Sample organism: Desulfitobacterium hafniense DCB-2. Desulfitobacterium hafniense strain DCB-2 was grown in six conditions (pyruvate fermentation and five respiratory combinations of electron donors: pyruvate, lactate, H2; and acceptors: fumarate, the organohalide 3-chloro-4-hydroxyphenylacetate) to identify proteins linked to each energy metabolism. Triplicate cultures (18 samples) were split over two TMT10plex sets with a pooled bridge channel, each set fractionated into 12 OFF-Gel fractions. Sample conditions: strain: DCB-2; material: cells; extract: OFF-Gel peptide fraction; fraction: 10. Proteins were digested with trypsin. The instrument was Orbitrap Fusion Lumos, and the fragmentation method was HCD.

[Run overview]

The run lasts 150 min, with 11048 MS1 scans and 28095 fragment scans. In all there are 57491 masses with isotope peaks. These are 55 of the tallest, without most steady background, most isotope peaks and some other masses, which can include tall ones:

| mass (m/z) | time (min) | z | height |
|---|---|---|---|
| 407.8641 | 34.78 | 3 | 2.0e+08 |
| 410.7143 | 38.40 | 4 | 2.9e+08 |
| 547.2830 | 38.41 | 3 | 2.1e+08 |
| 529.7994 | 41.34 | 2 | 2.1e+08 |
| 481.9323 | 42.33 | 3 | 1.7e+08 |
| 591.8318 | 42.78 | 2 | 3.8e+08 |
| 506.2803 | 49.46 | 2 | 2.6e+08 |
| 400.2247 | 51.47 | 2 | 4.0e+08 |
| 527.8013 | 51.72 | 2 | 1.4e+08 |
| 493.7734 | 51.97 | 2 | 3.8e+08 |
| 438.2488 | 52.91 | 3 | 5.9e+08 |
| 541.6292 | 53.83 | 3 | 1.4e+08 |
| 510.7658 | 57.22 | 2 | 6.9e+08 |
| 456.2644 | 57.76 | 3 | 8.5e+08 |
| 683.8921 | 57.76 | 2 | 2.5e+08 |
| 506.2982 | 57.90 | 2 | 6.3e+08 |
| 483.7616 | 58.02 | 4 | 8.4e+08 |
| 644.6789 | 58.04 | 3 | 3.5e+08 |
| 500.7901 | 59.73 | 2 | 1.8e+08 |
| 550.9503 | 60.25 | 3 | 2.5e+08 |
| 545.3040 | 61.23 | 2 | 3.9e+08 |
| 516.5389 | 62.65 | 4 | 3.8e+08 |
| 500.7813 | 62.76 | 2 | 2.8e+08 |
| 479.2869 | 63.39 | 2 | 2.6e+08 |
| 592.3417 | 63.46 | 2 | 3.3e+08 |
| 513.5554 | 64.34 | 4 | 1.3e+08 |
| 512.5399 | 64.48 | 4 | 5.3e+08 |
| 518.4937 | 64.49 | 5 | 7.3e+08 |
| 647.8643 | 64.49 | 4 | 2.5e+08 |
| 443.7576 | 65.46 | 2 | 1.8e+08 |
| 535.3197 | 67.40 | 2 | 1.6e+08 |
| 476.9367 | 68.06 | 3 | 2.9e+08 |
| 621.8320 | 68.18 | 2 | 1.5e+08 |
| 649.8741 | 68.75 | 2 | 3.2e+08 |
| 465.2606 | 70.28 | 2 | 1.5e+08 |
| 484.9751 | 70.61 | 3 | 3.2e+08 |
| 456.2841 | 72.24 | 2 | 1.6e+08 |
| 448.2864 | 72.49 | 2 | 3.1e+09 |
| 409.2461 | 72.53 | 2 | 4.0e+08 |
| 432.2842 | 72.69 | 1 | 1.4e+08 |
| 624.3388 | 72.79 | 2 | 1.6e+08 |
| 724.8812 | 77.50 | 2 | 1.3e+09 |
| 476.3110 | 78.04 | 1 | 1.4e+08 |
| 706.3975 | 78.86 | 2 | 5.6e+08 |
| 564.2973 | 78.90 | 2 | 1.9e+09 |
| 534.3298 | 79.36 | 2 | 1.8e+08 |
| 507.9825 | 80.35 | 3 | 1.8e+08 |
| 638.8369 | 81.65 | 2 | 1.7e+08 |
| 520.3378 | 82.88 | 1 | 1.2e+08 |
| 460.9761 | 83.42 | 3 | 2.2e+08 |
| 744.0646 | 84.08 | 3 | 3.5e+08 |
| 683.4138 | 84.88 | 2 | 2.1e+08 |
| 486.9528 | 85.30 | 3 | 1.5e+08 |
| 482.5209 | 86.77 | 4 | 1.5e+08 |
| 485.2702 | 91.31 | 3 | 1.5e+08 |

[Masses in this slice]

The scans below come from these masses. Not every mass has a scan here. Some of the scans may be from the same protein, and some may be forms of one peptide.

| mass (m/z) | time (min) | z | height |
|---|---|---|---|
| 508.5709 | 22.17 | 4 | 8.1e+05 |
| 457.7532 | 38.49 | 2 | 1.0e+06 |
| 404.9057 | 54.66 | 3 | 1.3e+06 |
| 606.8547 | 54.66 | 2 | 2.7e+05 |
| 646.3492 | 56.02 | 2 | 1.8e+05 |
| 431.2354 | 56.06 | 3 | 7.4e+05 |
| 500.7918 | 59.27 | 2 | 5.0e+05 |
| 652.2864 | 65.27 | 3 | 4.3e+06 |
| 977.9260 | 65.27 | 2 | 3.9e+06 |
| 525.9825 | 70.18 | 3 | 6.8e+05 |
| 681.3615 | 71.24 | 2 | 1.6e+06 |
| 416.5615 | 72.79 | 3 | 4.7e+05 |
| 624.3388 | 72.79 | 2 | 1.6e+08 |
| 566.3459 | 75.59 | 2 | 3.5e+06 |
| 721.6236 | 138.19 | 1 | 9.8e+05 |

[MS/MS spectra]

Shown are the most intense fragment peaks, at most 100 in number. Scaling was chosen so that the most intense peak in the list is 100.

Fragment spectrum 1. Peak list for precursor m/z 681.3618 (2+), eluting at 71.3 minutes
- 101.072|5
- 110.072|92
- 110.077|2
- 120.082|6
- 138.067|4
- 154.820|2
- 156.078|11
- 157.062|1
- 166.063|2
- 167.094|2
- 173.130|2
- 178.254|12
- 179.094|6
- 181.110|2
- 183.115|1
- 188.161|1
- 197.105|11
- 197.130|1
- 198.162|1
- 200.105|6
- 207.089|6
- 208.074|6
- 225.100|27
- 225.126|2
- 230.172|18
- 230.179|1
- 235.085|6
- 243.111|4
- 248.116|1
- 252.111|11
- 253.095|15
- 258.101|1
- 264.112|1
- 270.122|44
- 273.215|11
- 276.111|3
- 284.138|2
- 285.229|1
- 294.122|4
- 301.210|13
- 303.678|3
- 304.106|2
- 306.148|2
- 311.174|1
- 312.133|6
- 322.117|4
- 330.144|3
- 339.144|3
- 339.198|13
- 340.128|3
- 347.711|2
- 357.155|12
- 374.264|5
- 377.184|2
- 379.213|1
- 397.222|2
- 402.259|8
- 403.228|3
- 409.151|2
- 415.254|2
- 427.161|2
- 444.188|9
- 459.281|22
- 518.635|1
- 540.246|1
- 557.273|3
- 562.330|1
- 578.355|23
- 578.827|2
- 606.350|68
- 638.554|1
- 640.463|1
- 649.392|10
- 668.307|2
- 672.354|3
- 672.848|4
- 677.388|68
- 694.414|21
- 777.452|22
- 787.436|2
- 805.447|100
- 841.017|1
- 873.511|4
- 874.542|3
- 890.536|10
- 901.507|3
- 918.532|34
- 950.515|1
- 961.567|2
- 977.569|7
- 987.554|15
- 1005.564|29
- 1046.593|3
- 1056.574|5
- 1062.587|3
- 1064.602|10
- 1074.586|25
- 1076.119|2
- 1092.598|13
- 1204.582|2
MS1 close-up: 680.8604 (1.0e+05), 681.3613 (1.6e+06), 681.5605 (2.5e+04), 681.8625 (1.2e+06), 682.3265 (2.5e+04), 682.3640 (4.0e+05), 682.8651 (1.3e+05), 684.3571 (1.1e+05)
Leading candidate: (+229.16)-ATGFAQLSSHN 0.99
From: Pyruvate:ferredoxin oxidoreductase (Dhaf_0054, B8FY18)
Labelled peaks:
ion	m/z
b6	805.447
imm. H	110.072
b4	606.350
b5	677.388
y2	270.122
b7	918.532
b8	1005.564
int SH	225.100
b9-H2O	1074.586
a4	578.355
a6	777.452
b3	459.281
tag ion	230.172
b8-H2O	987.554
y2-NH3	253.095
b9	1092.598
b1	301.210
y3	357.155
int SH-CO	197.105
a1	273.215
y2-H2O	252.111
a9	1064.602
a7	890.536
a5	649.392
y4	444.188
b2	402.259
a8	977.569
int SH-H2O	207.089
imm. F	120.082
int SSH	312.133
int AQ	200.105
imm. Q	101.072
a2	374.264
precursor-NH3 2+	672.848
int SSH-H2O	294.122
y3-NH3	340.128
y5	557.273
y3-H2O	339.144
precursor-H2O 2+	672.354
b7-NH3	901.507
int TGFA	377.184
b6-H2O	787.436
int TGF	306.148
y6-NH3	668.307
y4-NH3	427.161
y5-NH3	540.246

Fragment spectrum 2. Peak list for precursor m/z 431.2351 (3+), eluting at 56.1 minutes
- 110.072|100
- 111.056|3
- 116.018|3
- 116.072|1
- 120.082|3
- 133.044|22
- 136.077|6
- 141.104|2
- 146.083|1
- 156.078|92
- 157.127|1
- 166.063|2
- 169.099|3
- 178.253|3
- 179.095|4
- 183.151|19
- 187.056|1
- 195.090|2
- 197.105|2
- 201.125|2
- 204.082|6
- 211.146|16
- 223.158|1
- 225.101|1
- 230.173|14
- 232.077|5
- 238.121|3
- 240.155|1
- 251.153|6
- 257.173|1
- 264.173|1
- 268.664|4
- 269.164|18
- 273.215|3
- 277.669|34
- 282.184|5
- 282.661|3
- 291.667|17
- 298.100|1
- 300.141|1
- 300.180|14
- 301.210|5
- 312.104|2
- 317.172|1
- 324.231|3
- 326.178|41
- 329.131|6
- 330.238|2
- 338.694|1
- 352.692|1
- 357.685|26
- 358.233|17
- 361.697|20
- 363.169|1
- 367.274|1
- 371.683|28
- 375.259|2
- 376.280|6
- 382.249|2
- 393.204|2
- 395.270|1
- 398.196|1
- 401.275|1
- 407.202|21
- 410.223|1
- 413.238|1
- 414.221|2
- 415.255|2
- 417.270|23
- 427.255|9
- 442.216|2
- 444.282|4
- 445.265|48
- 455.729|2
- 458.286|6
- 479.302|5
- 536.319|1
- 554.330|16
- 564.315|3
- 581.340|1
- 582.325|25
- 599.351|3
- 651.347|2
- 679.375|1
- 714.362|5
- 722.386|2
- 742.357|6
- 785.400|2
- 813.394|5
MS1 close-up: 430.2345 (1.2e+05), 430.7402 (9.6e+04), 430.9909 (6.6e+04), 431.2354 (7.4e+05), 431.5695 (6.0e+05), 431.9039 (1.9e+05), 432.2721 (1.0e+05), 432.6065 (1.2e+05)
Leading candidate: (+229.16)-AGSHC(+57.02)APLLH 0.99
From: cysteine desulfurase (Dhaf_3910, B8FSD7)
Labelled peaks:
ion	m/z
imm. H	110.072
y1	156.078
b3	445.265
b5 2+	371.683
b4	582.325
a3	417.270
imm. C(cam)	133.044
b6 2+	407.202
int PL-CO	183.151
y2	269.164
b4 2+	291.667
b2	358.233
a4	554.330
int PL	211.146
tag ion	230.173
b3-H2O	427.255
b5	742.357
y2-H2O	251.153
int C(+57.02)AP	329.131
int C(+57.02)A-CO	204.082
int C(+57.02)A	232.077
y4	479.302
b1	301.210
b6	813.394
a5	714.362
int APL	282.184
int AP	169.099
b4-H2O 2+	282.661
b4-H2O	564.315
int PLL	324.231
a1	273.215
int AP-CO	141.104
a6	785.400
a2	330.238
int SH-CO	197.105
int C(+57.02)APL	442.216
y3	382.249
b7 2+	455.729
y4 2+	240.155
b6-H2O 2+	398.196
int HC(+57.02)	298.100
int APLL	395.270
int SH	225.101

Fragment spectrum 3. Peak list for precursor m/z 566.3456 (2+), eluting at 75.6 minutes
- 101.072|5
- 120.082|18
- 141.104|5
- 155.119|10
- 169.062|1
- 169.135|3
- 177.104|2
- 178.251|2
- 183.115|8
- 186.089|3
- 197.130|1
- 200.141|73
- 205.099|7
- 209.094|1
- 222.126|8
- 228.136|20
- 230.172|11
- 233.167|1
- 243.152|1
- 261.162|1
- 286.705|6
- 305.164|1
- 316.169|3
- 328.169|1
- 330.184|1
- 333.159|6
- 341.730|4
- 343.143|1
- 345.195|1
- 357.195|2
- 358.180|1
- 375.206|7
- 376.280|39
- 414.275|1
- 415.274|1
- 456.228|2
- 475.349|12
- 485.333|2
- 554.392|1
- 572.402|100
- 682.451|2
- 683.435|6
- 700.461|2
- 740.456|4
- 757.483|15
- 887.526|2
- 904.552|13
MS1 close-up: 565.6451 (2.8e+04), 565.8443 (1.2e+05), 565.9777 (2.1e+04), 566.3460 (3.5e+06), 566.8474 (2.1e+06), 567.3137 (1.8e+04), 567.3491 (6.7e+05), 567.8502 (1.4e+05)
Leading candidate: NIFGQPVK(+229.16) 0.99
From: Pyruvate:ferredoxin oxidoreductase (Dhaf_0054, B8FY18)
Labelled peaks:
ion	m/z
y3	572.402
a2	200.141
y1	376.280
b2	228.136
imm. F	120.082
y5	757.483
y6	904.552
y2	475.349
tag ion	230.172
b3	375.206
int FG	205.099
int FGQ	333.159
y4-NH3	683.435
imm. Q	101.072
y5-NH3	740.456
int GQ	186.089
int PV-CO	169.135
int FG-CO	177.104
b3-H2O	357.195
y4-H2O	682.451
y4	700.461
y6-NH3	887.526
int IF-CO	233.167
b3-NH3	358.180
int IF	261.162
y3-H2O	554.392
int PV	197.130

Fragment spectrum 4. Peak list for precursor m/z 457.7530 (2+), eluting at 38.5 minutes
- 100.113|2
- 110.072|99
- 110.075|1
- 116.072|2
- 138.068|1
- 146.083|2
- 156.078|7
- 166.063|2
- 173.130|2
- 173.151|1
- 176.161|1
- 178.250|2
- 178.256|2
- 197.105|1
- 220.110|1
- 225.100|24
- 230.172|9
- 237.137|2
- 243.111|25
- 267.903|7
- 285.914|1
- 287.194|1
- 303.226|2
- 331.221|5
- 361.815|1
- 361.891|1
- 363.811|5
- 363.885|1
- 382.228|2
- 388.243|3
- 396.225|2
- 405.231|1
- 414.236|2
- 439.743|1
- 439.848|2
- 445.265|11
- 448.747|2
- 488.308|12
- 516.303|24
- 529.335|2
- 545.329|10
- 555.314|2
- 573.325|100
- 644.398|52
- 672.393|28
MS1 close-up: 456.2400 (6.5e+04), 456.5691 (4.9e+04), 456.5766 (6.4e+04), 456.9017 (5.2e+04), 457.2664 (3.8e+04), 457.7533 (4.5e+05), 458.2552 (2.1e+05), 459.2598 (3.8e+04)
Leading candidate: (+229.16)-TGGAGVHS 0.99
From: cysteine desulfurase (Dhaf_3910, B8FSD7)
Labelled peaks:
ion	m/z
b5	573.325
imm. H	110.072
a6	644.398
b6	672.393
y2	243.111
y2-H2O	225.100
b4	516.303
a4	488.308
b3	445.265
a5	545.329
tag ion	230.172
b1	331.221
b2	388.243
a1	303.226
precursor-H2O 2+	448.747
int VH	237.137
b5-H2O	555.314
b7-H2O 2+	396.225
b7 2+	405.231

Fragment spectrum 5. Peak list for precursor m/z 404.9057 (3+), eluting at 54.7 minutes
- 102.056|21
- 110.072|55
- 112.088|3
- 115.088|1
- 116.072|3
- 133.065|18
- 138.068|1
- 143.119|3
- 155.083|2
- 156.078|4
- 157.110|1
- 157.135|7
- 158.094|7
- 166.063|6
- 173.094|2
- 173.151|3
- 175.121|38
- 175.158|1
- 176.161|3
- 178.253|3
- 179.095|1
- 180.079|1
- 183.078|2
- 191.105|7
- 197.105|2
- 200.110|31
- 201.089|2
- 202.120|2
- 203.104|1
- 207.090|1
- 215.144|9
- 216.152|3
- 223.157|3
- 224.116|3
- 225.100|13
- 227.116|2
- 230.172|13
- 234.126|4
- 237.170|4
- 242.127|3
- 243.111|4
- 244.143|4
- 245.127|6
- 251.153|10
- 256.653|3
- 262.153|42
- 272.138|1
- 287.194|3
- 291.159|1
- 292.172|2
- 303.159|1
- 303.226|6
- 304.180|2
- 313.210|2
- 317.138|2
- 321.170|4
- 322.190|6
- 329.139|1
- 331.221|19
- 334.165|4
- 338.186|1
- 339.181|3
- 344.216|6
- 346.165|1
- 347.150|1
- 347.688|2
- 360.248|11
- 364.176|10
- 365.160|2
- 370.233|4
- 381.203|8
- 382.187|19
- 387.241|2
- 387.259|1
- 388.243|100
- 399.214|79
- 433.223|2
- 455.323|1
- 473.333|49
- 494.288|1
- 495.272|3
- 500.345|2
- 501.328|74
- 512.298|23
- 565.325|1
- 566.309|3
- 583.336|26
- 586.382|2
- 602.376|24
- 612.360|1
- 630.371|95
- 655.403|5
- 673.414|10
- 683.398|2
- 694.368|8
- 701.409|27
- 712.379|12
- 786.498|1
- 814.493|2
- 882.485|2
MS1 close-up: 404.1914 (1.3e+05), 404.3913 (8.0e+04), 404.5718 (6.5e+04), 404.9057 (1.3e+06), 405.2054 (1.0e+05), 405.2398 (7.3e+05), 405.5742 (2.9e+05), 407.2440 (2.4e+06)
Leading candidate: (+229.16)-TGIEAIHSR 0.99
From: cysteine desulfurase (Dhaf_3910, B8FSD7)
Labelled peaks:
ion	m/z
b2	388.243
b4	630.371
y3	399.214
b3	501.328
imm. H	110.072
a3	473.333
y2	262.153
y1	175.121
y3 2+	200.110
b5	701.409
y5	583.336
a4	602.376
y4	512.298
imm. E	102.056
b1	331.221
y3-NH3	382.187
int HS	225.100
tag ion	230.172
y6	712.379
a2	360.248
int IH	251.153
a5	673.414
y3-H2O	381.203
y6-H2O	694.368
y3-H2O 2+	191.105
y1-NH3	158.094
y2-NH3	245.127
a1	303.226
int AIH	322.190
y2-H2O	244.143
b2-H2O	370.233
imm. R-NH3	112.088
y4-NH3	495.272
int IH-CO	223.157
y4 2+	256.653
y5-NH3	566.309
int EA-CO	173.094
y6-H2O 2+	347.688
int HS-CO	197.105
b6	814.493
int EA-H2O	183.078
b5-H2O	683.398
int EA	201.089
y8	882.485
y5 2+	292.172
int HS-H2O	207.090
a6	786.498
y5-H2O	565.325
y4-H2O	494.288
y1-H2O	157.110
b4-H2O	612.360
int IHS	338.186

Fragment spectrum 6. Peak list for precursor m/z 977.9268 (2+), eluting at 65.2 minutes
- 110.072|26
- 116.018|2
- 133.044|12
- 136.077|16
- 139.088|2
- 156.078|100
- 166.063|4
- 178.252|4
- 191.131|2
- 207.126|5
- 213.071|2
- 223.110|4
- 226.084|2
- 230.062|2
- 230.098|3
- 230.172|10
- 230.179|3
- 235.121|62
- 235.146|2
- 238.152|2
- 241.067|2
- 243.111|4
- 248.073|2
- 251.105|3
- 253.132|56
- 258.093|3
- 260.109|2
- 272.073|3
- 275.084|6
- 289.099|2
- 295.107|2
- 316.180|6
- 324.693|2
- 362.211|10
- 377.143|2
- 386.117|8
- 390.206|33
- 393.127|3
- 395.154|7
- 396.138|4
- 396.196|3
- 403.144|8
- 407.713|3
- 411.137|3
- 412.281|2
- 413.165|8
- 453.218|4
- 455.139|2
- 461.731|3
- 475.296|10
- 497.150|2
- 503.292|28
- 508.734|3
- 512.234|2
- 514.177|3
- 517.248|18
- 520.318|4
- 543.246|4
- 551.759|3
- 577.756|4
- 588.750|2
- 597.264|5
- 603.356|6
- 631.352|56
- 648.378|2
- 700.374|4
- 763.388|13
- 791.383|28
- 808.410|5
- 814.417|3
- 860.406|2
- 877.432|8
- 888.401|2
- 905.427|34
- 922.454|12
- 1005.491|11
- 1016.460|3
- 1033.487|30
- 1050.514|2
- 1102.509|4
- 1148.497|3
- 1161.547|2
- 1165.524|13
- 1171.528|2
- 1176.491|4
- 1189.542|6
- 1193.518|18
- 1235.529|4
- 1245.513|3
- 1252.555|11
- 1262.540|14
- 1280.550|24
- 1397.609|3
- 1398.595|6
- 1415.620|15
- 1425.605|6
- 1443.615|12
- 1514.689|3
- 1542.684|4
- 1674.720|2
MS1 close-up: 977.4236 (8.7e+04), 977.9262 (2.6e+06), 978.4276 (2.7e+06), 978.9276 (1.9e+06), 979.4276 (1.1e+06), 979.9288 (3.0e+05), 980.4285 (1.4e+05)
Leading candidate: (+229.16)-C(+57.02)IQC(+57.02)NQC(+57.02)SYVC(+57.02)PH 0.99
From: Pyruvate:ferredoxin oxidoreductase (Dhaf_0054, B8FY18)
Labelled peaks:
ion	m/z
y1	156.078
y2-H2O	235.121
b3	631.352
y2	253.132
b5	905.427
b1	390.206
b6	1033.487
b4	791.383
b2	503.292
imm. H	110.072
b8	1280.550
b7	1193.518
imm. Y	136.077
a9	1415.620
b8-H2O	1262.540
a4	763.388
a7	1165.524
b9	1443.615
imm. C(cam)	133.044
a6	1005.491
a8	1252.555
a1	362.211
tag ion	230.172
a2	475.296
int QC(+57.02)N	403.144
y3	413.165
a5	877.432
y3-H2O	395.154
a3	603.356
b9-H2O	1425.605
int C(+57.02)N	275.084
int NQ	243.111
int SY-CO	223.110
b10	1542.684
b7-NH3	1176.491
a10	1514.689
int C(+57.02)P	258.093
b6-NH3	1016.460
int C(+57.02)SY-H2O	393.127
int C(+57.02)SY	411.137
int C(+57.02)P-CO	230.098
int SY	251.105
b5-NH3	888.401
int C(+57.02)S	248.073
y4	512.234
int C(+57.02)S-H2O	230.062
int QC(+57.02)	289.099
int VC(+57.02)	260.109

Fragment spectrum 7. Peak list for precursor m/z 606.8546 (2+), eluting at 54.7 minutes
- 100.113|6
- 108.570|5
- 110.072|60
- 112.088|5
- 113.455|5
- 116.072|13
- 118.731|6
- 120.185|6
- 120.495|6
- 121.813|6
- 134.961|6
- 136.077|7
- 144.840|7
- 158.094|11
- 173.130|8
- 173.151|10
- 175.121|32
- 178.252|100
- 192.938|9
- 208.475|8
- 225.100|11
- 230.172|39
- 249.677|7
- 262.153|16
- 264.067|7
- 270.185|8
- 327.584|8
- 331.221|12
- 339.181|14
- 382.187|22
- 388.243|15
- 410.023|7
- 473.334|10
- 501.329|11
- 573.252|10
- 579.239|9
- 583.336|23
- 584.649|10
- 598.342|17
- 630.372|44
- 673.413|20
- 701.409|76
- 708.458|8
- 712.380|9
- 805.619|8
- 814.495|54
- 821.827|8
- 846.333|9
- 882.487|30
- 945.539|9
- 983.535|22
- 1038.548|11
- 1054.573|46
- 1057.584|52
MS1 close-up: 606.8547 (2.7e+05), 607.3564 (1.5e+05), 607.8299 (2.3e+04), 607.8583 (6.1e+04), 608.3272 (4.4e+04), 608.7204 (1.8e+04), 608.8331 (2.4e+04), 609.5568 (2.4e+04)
The same neutral mass as scan 5, at another charge and at about the same time. Shared peaks include scan 5's b4, b5, b6, y1, y2, y5, y6 and y8.
Leading candidate: (+229.16)-TGIEAIHSR 0.99
From: cysteine desulfurase (Dhaf_3910, B8FSD7)
Labelled peaks:
ion	m/z
b5	701.409
imm. H	110.072
b6	814.495
b4	630.372
tag ion	230.172
y1	175.121
y8	882.487
y5	583.336
y3-NH3	382.187
a5	673.413
precursor-NH3 2+	598.342
y2	262.153
b2	388.243
b1	331.221
int HS	225.100
y1-NH3	158.094
b3	501.329
a3	473.334
y6	712.380
imm. R-NH3	112.088

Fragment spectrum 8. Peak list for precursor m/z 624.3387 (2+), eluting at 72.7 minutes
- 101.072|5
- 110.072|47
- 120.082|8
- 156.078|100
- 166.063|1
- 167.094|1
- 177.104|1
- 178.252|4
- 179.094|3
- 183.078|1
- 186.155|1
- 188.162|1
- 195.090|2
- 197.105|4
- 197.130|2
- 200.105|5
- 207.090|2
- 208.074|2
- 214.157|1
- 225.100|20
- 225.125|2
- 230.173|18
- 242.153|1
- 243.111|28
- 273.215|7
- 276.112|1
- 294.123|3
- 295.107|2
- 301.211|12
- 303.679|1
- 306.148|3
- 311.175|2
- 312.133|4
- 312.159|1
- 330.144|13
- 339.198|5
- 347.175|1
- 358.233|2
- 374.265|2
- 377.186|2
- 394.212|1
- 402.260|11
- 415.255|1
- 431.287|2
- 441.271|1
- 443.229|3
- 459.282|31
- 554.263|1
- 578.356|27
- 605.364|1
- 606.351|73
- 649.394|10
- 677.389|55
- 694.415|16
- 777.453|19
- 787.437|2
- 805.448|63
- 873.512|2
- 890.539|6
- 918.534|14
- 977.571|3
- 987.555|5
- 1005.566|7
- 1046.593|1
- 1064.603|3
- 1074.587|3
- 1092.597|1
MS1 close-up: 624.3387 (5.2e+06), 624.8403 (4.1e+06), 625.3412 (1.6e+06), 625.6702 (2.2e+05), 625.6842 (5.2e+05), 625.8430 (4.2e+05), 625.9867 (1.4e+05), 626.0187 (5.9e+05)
Against scan 1, the neutral mass is about 114.05 Da lighter. The peaks in common include that scan's b2, b3, b4, b5, b6, b7, b8 and b9. Shifted by that mass: that scan's y2 to 156.078 (y1 here), y3 to 243.111 (y2 here), y4 to 330.144 (y3 here), y5 to 443.229 (y4 here).
Leading candidate: (+229.16)-ATGFAQLSSH 0.99
From: Pyruvate:ferredoxin oxidoreductase (Dhaf_0054, B8FY18)
Labelled peaks:
ion	m/z
y1	156.078
b4	606.351
b6	805.448
b5	677.389
imm. H	110.072
b3	459.282
y2	243.111
a4	578.356
y2-H2O	225.100
a6	777.453
tag ion	230.173
b7	918.534
y3	330.144
b1	301.211
b2	402.260
a5	649.394
imm. F	120.082
a1	273.215
b8	1005.566
a7	890.539
int AQ	200.105
imm. Q	101.072
b8-H2O	987.555
y3-H2O	312.133
y4	443.229
a8	977.571
a9	1064.603
int TGF	306.148
b9-H2O	1074.587
a2	374.265
int TGFA	377.186
a3	431.287
b6-H2O	787.437
b9	1092.597
int QL-CO	214.157
y5-NH3	554.263
int FAQ	347.175
b3-H2O	441.271
int QL	242.153

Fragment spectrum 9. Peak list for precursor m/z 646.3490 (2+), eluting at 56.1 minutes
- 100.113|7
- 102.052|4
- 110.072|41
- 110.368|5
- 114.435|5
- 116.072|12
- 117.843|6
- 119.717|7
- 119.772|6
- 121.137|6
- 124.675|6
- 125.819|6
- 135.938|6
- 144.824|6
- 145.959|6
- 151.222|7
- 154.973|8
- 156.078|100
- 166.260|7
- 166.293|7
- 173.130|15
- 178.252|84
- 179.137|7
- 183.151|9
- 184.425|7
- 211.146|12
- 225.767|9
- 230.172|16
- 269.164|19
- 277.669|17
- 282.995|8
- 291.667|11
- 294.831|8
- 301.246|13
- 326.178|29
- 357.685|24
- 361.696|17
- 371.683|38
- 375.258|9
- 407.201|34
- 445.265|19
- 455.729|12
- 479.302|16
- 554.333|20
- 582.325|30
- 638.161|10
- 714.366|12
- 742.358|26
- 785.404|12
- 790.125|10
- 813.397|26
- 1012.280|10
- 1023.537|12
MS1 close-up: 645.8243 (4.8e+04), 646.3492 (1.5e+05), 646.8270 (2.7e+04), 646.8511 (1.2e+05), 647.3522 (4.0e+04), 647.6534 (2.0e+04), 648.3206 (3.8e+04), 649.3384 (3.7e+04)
Same neutral mass as scan 2, at another charge and at about the same time. The peaks in common include that scan's b5, b5 2+, b6, b6 2+, b7 2+, y1, y2 and y4.
Leading candidate: (+229.16)-AGSHC(+57.02)APLLH 0.99
From: cysteine desulfurase (Dhaf_3910, B8FSD7)
Labelled peaks:
ion	m/z
y1	156.078
imm. H	110.072
b5 2+	371.683
b6 2+	407.201
b4	582.325
b5	742.358
b6	813.397
a4	554.333
y2	269.164
b3	445.265
y4	479.302
tag ion	230.172
b7 2+	455.729
a5	714.366
a6	785.404
b8	1023.537
int PL	211.146
int PL-CO	183.151

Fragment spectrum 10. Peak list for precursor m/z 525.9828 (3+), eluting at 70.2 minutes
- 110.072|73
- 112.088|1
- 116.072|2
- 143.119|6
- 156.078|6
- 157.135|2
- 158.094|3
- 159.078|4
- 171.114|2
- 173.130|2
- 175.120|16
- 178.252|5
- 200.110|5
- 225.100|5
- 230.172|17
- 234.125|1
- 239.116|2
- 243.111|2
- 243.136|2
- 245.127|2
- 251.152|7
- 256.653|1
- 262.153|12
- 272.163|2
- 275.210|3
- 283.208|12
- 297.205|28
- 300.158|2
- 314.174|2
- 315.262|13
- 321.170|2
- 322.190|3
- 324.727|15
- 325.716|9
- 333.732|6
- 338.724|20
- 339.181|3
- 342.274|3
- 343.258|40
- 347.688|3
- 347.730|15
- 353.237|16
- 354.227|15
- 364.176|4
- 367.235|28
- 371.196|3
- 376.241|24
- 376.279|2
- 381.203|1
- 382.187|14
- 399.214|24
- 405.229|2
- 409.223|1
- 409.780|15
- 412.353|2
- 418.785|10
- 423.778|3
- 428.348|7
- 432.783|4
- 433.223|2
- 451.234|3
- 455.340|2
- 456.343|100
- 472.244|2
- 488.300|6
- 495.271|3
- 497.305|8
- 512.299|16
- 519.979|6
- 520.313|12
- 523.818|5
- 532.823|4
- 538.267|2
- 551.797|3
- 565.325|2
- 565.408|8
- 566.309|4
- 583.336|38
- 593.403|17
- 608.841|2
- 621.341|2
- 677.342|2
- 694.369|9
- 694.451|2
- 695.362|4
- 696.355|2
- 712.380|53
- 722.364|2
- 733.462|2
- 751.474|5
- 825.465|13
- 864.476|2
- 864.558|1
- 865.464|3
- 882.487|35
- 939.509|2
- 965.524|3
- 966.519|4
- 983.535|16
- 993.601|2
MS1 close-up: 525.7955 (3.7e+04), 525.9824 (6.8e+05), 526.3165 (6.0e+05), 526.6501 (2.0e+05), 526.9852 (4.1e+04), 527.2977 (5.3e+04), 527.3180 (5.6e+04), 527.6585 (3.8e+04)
Compared with scan 5, the neutral mass is about 363.23 Da heavier. Shared peaks include scan 5's y2, y3, y3 2+, y4, y4 2+, y5, y6 and y8. Shifted by that mass: that scan's b1 to 694.451 (b4 here), b2 to 751.474 (b5 here), b3 to 864.558 (b6 here), b4 to 993.601 (b7 here).
Leading candidate: (+229.16)-ILHTGIEAIHSR 0.99
From: cysteine desulfurase (Dhaf_3910, B8FSD7)
Labelled peaks:
ion	m/z
b2	456.343
imm. H	110.072
y6	712.380
b1	343.258
y5	583.336
y8	882.487
b3 2+	297.205
b5-H2O 2+	367.235
y3	399.214
b5 2+	376.241
b4-H2O 2+	338.724
b3	593.403
tag ion	230.172
y4	512.299
y9	983.535
y1	175.120
b4 2+	347.730
y3-NH3	382.187
y7	825.465
a1	315.262
y2	262.153
y6-H2O	694.369
a3	565.408
b7 2+	497.305
int LH	251.152
a2	428.348
b7-H2O 2+	488.300
int GI-CO	143.119
precursor-H2O 3+	519.979
y3 2+	200.110
b5	751.474
b8-H2O 2+	523.818
int HS	225.100
b8 2+	532.823
int TG	159.078
y5-NH3	566.309
b6 2+	432.783
y9-H2O 13C	966.519
int AIH	322.190
y8-NH3	865.464
int GIEA	371.196
y9-H2O	965.524
int EAIH	451.234
y4-NH3	495.271
y1-NH3	158.094
y6-H2O 2+	347.688
y10-H2O 2+	551.797
b6-H2O 2+	423.778
y8-H2O	864.476
int IE	243.136
b4	694.451
b5-H2O	733.462
int IEA	314.174
int HT	239.116
int GI	171.114
int TGI	272.163
y2-NH3	245.127
b7	993.601
int GIE	300.158
y5-H2O	565.325
imm. R-NH3	112.088
y3-H2O	381.203
b6	864.558
int LHTG	409.223
y4 2+	256.653

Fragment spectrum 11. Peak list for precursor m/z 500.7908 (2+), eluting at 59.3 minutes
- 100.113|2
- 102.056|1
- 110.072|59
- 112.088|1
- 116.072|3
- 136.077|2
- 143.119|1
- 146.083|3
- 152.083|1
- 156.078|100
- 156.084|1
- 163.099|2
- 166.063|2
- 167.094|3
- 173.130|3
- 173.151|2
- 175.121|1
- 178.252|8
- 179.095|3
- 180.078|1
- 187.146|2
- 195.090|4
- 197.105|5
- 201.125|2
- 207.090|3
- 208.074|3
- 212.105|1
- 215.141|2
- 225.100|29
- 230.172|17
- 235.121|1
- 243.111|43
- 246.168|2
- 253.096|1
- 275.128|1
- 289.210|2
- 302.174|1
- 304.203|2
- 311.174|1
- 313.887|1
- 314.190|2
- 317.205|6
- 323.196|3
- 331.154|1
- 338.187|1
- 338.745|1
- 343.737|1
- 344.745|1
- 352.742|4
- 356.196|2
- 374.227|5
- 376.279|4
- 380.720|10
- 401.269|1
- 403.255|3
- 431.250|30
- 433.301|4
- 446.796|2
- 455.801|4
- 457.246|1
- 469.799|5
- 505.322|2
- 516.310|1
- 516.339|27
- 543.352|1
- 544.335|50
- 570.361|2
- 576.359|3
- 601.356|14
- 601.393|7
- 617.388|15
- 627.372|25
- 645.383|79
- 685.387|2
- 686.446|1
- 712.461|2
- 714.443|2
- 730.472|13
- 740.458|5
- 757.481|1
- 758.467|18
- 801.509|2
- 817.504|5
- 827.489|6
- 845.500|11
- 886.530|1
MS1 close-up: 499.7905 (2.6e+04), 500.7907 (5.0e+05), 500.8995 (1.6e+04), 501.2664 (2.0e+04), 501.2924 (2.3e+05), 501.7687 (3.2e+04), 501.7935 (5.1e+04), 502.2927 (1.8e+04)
Leading candidate: (+229.16)-SGGITISH 0.99
From: Pyruvate:ferredoxin oxidoreductase (Dhaf_0054, B8FY18)
Labelled peaks:
ion	m/z
y1	156.078
b5	645.383
imm. H	110.072
b4	544.335
y2	243.111
b3	431.250
y2-H2O	225.100
a4	516.339
b5-H2O	627.372
b6	758.467
tag ion	230.172
a5	617.388
a6	730.472
b7	845.500
b7-H2O	827.489
b1	317.205
a7	817.504
b6-H2O	740.458
b2	374.227
int IS-CO	173.130
a3	403.255
int IT-CO	187.146
a1	289.210
y3	356.196
int IS	201.125
int IT	215.141
y4	457.246
int TIS	302.174
y3-H2O	338.187

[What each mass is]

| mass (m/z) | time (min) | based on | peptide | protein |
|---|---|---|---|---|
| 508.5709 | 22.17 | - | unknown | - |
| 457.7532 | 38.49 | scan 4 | (+229.16)-TGGAGVHS | cysteine desulfurase (B8FSD7) |
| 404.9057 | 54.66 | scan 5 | (+229.16)-TGIEAIHSR | cysteine desulfurase (B8FSD7) |
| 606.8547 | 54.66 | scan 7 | (+229.16)-TGIEAIHSR | cysteine desulfurase (B8FSD7) |
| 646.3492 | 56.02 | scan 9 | (+229.16)-AGSHC(+57.02)APLLH | cysteine desulfurase (B8FSD7) |
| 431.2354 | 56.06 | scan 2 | (+229.16)-AGSHC(+57.02)APLLH | cysteine desulfurase (B8FSD7) |
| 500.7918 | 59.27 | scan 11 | (+229.16)-SGGITISH | Pyruvate:ferredoxin oxidoreductase (B8FY18) |
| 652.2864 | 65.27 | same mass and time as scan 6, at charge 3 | (+229.16)-C(+57.02)IQC(+57.02)NQC(+57.02)SYVC(+57.02)PH | Pyruvate:ferredoxin oxidoreductase (B8FY18) |
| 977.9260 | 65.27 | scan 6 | (+229.16)-C(+57.02)IQC(+57.02)NQC(+57.02)SYVC(+57.02)PH | Pyruvate:ferredoxin oxidoreductase (B8FY18) |
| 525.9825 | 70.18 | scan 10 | (+229.16)-ILHTGIEAIHSR | cysteine desulfurase (B8FSD7) |
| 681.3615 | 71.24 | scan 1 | (+229.16)-ATGFAQLSSHN | Pyruvate:ferredoxin oxidoreductase (B8FY18) |
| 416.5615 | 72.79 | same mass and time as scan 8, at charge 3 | (+229.16)-ATGFAQLSSH | Pyruvate:ferredoxin oxidoreductase (B8FY18) |
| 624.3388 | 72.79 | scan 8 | (+229.16)-ATGFAQLSSH | Pyruvate:ferredoxin oxidoreductase (B8FY18) |
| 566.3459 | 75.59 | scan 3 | NIFGQPVK(+229.16) | Pyruvate:ferredoxin oxidoreductase (B8FY18) |
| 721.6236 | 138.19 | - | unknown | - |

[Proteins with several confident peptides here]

- Scans 1, 3, 6, 8 and 11: 5 peptides of Pyruvate:ferredoxin oxidoreductase (Dhaf_0054, B8FY18). These scans cover residues 49-56, 134-144, 458-465 and 691-703 of its 1176 residues.
- Scans 2, 4, 5, 7, 9 and 10: 4 peptides of cysteine desulfurase (Dhaf_3910, B8FSD7). These scans cover residues 217-224, 257-268 and 327-336 of its 376 residues.